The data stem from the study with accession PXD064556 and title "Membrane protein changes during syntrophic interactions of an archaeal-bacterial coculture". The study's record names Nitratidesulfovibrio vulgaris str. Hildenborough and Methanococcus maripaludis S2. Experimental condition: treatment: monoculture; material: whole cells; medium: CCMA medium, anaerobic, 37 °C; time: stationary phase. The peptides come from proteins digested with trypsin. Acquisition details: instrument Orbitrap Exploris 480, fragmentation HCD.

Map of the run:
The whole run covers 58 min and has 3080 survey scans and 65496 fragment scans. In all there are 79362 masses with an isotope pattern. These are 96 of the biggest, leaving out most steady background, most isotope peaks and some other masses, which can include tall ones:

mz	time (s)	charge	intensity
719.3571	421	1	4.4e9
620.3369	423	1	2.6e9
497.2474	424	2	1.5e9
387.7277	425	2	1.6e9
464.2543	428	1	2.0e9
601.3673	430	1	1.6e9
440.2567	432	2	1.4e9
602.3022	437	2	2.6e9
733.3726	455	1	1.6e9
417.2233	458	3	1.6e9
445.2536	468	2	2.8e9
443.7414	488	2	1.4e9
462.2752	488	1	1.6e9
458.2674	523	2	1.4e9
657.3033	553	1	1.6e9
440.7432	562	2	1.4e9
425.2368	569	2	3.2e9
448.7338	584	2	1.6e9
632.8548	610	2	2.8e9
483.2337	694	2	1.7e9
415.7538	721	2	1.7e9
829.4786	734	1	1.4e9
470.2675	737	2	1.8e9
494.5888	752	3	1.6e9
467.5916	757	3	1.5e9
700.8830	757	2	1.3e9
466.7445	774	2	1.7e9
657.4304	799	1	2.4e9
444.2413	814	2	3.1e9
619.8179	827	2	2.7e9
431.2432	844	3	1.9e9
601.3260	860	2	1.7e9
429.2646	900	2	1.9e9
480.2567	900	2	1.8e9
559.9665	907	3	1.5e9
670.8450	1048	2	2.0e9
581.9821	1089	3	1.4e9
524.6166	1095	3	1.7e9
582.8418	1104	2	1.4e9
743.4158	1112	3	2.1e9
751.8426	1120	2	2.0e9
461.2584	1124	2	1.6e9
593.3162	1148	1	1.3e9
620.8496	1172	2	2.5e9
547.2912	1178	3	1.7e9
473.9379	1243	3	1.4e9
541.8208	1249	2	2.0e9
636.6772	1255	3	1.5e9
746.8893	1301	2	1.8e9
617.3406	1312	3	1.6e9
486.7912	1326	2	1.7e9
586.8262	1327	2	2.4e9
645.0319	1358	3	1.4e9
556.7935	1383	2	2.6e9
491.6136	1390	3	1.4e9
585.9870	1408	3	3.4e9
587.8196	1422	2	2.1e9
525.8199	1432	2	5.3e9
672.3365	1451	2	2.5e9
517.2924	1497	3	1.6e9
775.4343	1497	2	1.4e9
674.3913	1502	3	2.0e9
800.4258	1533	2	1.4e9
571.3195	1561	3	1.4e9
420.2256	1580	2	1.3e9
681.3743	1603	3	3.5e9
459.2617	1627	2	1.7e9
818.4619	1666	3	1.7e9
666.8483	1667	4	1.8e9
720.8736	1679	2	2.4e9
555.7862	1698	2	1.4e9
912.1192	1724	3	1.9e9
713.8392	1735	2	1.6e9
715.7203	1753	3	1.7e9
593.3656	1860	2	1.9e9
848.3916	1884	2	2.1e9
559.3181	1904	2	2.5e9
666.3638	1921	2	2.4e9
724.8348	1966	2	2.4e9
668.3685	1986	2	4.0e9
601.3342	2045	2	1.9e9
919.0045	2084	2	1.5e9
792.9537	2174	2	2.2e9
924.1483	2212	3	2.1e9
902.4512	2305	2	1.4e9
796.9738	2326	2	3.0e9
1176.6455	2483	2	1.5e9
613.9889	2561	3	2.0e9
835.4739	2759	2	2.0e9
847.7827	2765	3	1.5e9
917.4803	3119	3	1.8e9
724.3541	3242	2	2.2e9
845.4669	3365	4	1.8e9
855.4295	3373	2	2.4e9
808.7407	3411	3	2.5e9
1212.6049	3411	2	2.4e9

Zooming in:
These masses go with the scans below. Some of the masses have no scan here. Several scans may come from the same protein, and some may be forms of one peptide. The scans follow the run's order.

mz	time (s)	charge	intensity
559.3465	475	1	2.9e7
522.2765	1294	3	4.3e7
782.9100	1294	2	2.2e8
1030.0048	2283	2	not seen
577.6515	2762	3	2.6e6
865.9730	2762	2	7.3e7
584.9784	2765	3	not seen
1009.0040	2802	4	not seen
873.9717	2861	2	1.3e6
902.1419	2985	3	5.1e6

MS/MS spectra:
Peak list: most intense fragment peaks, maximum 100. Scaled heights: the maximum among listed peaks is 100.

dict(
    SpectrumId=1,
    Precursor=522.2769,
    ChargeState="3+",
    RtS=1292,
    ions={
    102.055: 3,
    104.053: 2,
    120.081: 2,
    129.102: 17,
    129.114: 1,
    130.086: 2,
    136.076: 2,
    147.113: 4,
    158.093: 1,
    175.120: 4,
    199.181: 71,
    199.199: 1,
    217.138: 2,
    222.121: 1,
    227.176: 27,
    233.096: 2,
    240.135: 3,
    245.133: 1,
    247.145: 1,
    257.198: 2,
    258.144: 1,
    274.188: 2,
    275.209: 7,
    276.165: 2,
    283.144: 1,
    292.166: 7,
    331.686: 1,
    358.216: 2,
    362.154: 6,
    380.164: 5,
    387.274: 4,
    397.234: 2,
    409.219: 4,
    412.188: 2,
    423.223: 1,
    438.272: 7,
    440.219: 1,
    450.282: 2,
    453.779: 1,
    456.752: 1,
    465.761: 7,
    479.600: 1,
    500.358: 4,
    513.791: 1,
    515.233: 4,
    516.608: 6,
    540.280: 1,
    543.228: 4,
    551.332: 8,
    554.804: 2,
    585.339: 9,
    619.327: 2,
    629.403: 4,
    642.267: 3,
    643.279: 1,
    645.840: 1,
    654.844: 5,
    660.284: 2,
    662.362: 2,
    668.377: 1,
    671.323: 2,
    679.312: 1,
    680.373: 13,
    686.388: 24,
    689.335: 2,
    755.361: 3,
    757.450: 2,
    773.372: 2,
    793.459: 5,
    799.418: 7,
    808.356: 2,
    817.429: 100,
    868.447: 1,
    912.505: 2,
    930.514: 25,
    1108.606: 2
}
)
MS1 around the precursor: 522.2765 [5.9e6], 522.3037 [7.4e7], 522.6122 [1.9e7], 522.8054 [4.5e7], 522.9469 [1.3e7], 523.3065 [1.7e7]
Assignment: NALHNEEQELIVR
ID confidence: 0.90
Alternative assignments: -
Identified fragments:
y1+	175.120
y2+	274.188
y3+	387.274
y4+	500.358
y5+	629.403
y6+	757.450
b6+	679.312
b7+	808.356
a2+	158.093
parent-NH3+++	516.608
immonium E	102.055
immonium R	129.114
Another precursor seems to contribute: IIMTFYKK [z=2] - y1+ 147.113, b2+ 227.176, y2+ 275.209, b3+ 358.216, y3+ 438.272, y4+ 585.339, y5+ 686.388, y6+ 817.429, y7+ 930.514

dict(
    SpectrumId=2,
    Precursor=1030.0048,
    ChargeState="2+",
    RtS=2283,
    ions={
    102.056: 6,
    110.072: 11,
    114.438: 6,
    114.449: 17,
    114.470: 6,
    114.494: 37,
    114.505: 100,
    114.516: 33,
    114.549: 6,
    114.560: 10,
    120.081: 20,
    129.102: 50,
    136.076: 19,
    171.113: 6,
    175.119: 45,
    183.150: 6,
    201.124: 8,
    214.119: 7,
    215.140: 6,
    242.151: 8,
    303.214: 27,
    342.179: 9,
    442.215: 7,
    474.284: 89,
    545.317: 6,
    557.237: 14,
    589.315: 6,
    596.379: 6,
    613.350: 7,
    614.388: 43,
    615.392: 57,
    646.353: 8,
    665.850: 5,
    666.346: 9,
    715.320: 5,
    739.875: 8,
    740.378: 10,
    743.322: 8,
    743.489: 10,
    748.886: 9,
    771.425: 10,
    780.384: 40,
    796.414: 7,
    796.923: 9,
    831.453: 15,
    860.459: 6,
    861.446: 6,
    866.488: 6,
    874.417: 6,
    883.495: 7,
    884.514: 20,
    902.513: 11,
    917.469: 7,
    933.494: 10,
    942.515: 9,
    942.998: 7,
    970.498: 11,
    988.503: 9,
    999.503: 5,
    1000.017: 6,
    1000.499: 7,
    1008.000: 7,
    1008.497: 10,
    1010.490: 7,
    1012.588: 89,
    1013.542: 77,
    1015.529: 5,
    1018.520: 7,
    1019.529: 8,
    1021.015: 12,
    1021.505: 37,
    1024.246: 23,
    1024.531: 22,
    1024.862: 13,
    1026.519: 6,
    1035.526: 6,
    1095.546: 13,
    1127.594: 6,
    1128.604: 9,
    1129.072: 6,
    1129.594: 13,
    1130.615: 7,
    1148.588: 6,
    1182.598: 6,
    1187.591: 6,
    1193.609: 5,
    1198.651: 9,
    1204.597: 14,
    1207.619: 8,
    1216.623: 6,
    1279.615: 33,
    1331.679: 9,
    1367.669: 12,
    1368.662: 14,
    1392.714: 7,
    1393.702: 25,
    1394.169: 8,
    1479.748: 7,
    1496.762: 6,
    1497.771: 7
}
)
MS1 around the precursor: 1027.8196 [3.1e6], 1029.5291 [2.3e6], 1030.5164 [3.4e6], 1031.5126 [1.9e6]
Assignment: no confident match

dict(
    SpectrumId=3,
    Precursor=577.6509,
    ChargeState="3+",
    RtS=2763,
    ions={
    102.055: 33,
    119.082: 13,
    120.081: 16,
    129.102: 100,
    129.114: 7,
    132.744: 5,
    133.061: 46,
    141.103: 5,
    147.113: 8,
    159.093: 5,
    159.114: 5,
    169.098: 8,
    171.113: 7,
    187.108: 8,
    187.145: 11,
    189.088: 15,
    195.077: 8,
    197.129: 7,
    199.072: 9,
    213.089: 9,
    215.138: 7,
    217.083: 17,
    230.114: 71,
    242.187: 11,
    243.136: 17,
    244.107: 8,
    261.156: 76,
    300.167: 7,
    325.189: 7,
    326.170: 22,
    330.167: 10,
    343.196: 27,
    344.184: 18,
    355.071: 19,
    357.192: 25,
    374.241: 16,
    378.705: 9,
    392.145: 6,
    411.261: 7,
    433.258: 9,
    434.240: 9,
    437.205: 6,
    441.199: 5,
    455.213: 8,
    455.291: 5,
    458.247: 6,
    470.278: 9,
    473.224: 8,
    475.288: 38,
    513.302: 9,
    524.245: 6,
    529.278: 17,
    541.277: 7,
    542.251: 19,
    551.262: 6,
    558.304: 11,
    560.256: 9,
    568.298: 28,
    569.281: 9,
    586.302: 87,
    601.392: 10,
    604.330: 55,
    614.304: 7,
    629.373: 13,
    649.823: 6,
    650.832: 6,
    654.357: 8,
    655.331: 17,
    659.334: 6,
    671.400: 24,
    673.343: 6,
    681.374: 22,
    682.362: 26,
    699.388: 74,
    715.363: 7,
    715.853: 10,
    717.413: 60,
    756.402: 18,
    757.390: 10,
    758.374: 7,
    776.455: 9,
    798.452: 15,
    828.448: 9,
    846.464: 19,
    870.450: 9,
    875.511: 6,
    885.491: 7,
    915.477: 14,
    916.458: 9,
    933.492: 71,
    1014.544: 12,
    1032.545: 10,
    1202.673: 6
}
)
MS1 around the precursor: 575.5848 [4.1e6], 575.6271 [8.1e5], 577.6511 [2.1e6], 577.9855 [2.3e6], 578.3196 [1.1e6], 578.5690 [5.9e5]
Assignment: TQIWGIVSELETIKN
ID confidence: 0.99
Alternative assignments: -
Identified fragments:
y1+	133.061
y2+	261.156
y3+	374.241
y4+	475.288
y5+	604.330
y6+	717.413
y7+	846.464
y8+	933.492
y9+	1032.545
y11+	1202.673
b2+	230.114
b3+	343.196
b4+	529.278
b5+	586.302
b6+	699.388
b7+	798.452
b8+	885.491
b9+	1014.544
y7-H2O+	828.448
y8-H2O+	915.477
y8-NH3+	916.458
y8-H2O++	458.247
b2-NH3+	213.089
b3-H2O+	325.189
b3-NH3+	326.170
b5-H2O+	568.298
b5-NH3+	569.281
b6-H2O+	681.374
b6-NH3+	682.362
a5+	558.304
VS-CO internal	159.114
VS-H2O internal	169.098
GI internal	171.113
VS internal	187.108
TI-CO internal	187.145
SE-CO internal	189.088
TI-H2O internal	197.129
SE-H2O internal	199.072
TI internal	215.138
SE internal	217.083
IK internal	242.187
EL internal	243.136
WG internal	244.107
SEL internal	330.167
LET internal	344.184
IWG internal	357.192
IWGI internal	470.278
ELET internal	473.224
immonium E	102.055
immonium W	159.093

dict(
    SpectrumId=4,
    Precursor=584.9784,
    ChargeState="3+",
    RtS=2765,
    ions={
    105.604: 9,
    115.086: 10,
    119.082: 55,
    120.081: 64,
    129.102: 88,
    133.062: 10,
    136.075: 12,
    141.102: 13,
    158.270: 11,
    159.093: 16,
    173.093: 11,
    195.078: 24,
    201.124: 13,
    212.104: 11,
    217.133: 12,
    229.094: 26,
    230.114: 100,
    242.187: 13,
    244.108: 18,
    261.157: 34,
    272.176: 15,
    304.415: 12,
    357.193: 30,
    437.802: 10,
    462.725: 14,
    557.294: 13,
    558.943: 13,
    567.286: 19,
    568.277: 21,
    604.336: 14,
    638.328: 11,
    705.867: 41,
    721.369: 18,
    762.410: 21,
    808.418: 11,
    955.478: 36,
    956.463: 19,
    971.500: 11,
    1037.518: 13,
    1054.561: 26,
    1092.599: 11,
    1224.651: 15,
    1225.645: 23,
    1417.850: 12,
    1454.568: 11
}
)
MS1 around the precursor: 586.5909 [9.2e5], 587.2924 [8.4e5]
Compared with scan 3, the neutral mass is about 21.98 Da heavier. Shared peaks include scan 3's b2+, y1+, y2+ and y5+. Shifted by that mass: that scan's y8+ to 955.478, y11+ to 1224.651.
Assignment: TQIWGIVSELETIKN and a sodium ion in place of a proton (+21.982 Da), position not fixed by the fragments
ID confidence: 0.90
Alternative assignments: -
Identified fragments:
y1+	133.062
y2+	261.157
y5+	604.336
y8+	955.478
y11+	1224.651
y12++	705.867
y13++	762.410
b2+	230.114
y9-NH3+	1037.518
b2-H2O+	212.104
IWG internal	357.193
immonium W	159.093

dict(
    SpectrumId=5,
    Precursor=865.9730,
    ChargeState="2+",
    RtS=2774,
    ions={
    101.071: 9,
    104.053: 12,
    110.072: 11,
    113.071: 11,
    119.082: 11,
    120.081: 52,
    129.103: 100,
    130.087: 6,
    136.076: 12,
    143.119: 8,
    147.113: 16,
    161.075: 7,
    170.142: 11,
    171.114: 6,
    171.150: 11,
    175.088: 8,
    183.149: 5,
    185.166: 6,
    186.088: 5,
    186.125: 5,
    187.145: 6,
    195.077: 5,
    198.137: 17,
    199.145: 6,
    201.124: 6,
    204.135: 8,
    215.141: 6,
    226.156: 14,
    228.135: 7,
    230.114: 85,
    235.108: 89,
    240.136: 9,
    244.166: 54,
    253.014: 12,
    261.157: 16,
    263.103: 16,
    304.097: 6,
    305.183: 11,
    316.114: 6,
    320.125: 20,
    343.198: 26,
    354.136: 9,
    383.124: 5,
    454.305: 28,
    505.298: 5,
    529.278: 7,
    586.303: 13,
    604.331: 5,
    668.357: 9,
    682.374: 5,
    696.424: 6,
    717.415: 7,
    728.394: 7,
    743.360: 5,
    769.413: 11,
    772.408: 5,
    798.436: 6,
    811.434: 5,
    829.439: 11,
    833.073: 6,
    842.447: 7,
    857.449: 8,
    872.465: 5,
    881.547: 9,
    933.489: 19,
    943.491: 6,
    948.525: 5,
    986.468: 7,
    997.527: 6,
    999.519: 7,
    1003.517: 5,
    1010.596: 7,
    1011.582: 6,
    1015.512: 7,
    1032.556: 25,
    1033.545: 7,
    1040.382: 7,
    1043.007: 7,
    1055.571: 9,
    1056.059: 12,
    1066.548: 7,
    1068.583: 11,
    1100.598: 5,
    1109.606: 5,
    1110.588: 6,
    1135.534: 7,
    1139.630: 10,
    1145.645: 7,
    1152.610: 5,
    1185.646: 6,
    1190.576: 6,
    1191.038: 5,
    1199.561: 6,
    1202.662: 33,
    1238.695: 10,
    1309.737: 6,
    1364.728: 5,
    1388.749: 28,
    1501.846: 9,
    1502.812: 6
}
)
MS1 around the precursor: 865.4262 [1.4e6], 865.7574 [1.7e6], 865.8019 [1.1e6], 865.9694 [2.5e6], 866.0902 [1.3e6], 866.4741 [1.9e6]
Same neutral mass as scan 3, at another charge and at about the same time. Shared peaks include that scan's b4+, b5+, y2+, y5+, y6+, y8+, y9+ and y11+.
Assignment: TQIWGIVSELETIKN
ID confidence: 0.99
Alternative assignments: -
Identified fragments:
y2+	261.157
y5+	604.331
y6+	717.415
y8+	933.489
y9+	1032.556
y10+	1145.645
y11+	1202.662
y12+	1388.749
y13+	1501.846
b2+	230.114
b3+	343.198
b4+	529.278
b5+	586.303
y7-NH3+	829.439
y11-NH3+	1185.646
b10-H2O+	1109.606
b10-NH3+	1110.588
parent-NH3++	857.449
immonium Q	101.071

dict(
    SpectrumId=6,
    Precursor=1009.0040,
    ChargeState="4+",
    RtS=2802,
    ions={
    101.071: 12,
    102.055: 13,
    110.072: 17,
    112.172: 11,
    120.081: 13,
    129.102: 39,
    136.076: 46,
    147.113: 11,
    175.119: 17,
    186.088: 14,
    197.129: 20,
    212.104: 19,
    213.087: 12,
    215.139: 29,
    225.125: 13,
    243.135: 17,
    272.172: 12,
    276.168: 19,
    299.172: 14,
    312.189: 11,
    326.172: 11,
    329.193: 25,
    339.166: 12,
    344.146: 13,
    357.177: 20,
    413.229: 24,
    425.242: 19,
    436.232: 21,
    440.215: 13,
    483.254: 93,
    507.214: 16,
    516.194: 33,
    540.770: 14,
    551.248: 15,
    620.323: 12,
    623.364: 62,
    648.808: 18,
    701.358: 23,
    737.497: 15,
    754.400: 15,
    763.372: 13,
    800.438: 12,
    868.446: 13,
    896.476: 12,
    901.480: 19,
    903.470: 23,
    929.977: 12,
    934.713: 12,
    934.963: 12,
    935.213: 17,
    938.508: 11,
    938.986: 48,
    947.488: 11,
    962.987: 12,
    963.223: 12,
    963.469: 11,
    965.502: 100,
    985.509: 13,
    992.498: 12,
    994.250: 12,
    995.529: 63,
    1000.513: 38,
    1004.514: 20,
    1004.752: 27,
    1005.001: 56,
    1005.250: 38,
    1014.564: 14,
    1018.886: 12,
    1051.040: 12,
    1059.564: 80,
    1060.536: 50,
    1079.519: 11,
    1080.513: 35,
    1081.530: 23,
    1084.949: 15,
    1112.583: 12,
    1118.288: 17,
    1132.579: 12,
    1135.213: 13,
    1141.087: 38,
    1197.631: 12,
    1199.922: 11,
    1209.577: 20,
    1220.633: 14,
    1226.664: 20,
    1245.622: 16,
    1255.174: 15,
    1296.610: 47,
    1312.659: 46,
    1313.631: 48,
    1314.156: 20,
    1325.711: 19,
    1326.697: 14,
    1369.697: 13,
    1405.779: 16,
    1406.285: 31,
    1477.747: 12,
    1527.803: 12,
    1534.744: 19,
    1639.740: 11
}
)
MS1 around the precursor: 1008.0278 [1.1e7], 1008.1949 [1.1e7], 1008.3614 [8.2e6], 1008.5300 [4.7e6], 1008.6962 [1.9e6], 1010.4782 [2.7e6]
Assignment: NALHNEEQELIVRSATAIQYLDDISEDPNMPIHTR
ID confidence: 0.99
Alternative assignments: -
Identified fragments:
y1+	175.119
y2+	276.168
y3+	413.229
y5+	623.364
y5++	312.189
y6+	754.400
y7+	868.446
y8+	965.502
y8++	483.254
y9+	1080.513
y9++	540.770
y10+	1209.577
y11+	1296.610
y11++	648.808
y14+	1639.740
y31+++	1199.922
y32+++	1245.622
b2+	186.088
b3+	299.172
b4+	436.232
b16++	903.470
b17++	938.986
b18++	995.529
b19++	1059.564
b20++	1141.087
b21++	1197.631
b23++	1312.659
b27++	1534.744
y8-H2O+	947.488
y23-NH3++	1313.631
b17-H2O++	929.977
b19-NH3++	1051.040
b20-NH3++	1132.579
parent-H2O++++	1004.514
parent-NH3++++	1004.752
PN internal	212.104
DP internal	213.087
LDD internal	344.146
YLDD internal	507.214
EEQE internal	516.194
immonium Q	101.071
immonium E	102.055
immonium H	110.072
immonium Y	136.076
parent-NH3++++ isotope	1005.001
parent-NH3++++ 2nd isotope	1005.250
Another precursor seems to contribute: EINPDIVVVSGVPHALLIENLKEINPDVITVGISDGPR [z=4] - b2+ 243.135, y2+ 272.172, y3+ 329.193, b3+ 357.177, y7+ 701.358, y9+ 901.480, y10+ 1014.564, y13+ 1325.711

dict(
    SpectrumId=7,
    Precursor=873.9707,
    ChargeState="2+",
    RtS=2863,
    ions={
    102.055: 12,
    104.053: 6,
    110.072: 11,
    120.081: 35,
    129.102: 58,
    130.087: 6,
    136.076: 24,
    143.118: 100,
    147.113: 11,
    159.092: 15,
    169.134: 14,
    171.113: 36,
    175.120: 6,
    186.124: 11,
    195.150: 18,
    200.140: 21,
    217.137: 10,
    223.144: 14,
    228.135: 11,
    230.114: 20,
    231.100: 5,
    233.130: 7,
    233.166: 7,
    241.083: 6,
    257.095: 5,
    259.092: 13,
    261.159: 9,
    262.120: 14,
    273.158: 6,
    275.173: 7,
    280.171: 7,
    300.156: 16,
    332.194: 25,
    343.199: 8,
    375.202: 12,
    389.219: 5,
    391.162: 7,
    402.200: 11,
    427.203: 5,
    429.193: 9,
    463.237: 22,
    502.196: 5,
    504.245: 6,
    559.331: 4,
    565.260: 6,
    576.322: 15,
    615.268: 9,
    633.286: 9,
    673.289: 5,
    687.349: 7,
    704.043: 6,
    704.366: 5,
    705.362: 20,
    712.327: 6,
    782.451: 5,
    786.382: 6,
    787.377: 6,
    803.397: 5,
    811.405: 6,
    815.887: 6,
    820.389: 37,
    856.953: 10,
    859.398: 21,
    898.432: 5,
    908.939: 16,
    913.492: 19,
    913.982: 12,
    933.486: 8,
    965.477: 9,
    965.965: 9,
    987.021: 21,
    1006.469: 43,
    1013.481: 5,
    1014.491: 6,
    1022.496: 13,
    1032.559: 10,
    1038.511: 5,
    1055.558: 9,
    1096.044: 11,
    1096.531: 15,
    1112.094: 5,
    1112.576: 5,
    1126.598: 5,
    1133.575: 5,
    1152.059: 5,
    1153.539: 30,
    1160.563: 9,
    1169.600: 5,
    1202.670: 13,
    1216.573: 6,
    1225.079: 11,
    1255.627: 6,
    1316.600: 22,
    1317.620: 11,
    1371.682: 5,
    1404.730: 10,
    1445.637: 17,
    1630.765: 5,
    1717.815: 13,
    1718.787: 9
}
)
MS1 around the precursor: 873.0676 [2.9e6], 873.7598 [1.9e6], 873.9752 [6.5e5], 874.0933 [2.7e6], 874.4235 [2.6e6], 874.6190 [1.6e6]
Assignment: TQIW(ox)GIVSELETIKN
ID confidence: 0.40
Alternative assignments: other (confidence 0.60)
Identified fragments:
y2+	261.159
y8+	933.486
y9+	1032.559
y11+	1202.670
y12+	1404.730
b2+	230.114
b3+	343.199
b9-NH3+	1013.481
b10-NH3+	1126.598
b11-NH3+	1255.627
immonium E	102.055
immonium W	159.092
b9-NH3+ isotope	1014.491

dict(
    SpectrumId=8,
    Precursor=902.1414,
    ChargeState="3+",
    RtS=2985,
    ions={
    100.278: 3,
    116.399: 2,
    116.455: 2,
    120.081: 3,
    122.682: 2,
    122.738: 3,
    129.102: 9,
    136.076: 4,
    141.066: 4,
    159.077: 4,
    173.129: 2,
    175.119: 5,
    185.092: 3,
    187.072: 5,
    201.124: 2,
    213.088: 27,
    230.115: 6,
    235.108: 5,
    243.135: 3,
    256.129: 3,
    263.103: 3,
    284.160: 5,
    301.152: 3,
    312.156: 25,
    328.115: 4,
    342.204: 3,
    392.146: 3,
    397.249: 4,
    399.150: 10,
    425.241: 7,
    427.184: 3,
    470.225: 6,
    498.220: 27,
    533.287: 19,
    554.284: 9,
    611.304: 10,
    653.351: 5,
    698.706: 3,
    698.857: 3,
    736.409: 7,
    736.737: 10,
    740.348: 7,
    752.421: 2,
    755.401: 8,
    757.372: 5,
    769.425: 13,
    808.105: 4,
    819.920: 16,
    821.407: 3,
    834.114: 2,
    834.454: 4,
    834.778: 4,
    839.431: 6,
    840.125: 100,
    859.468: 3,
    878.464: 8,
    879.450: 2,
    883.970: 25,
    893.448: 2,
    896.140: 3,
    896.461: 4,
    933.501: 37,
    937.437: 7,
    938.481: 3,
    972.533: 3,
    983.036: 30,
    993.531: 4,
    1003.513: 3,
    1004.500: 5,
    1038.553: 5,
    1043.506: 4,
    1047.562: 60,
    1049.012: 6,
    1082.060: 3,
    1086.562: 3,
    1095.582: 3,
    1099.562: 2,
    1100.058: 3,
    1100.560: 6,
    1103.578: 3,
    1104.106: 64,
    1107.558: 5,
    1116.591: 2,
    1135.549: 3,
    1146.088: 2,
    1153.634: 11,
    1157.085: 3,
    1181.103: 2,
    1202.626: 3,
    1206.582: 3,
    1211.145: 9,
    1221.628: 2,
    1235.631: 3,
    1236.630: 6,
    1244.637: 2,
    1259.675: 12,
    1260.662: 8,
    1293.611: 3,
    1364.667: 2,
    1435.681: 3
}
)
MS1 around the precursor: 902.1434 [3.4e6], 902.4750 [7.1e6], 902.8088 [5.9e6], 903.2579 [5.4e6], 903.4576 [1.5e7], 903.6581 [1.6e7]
Assignment: no confident match

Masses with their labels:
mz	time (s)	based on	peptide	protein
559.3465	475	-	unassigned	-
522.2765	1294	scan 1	NALHNEEQELIVR	UPF0147 protein MMP1188 (Q6LY05)
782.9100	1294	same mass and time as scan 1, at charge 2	NALHNEEQELIVR	UPF0147 protein MMP1188 (Q6LY05)
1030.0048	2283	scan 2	unassigned	-
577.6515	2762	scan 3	TQIWGIVSELETIKN	UPF0147 protein MMP1188 (Q6LY05)
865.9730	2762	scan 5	TQIWGIVSELETIKN	UPF0147 protein MMP1188 (Q6LY05)
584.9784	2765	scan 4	TQIWGIVSELETIKN with a sodium ion in place of a proton (+21.982 Da); the site is not settled	UPF0147 protein MMP1188 (Q6LY05)
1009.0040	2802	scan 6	NALHNEEQELIVRSATAIQYLDDISEDPNMPIHTR	UPF0147 protein MMP1188 (Q6LY05)
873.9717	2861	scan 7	TQIW(ox)GIVSELETIKN (only a guess)	UPF0147 protein MMP1188 (Q6LY05), if the peptide is right
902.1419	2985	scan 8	unassigned	-

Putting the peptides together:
- Scans 1, 3, 4, 5 and 6: 3 peptides of UPF0147 protein MMP1188 (MMP1188, Q6LY05). These scans cover residues 42-91 of its 91 residues. Scan 7 may belong here too.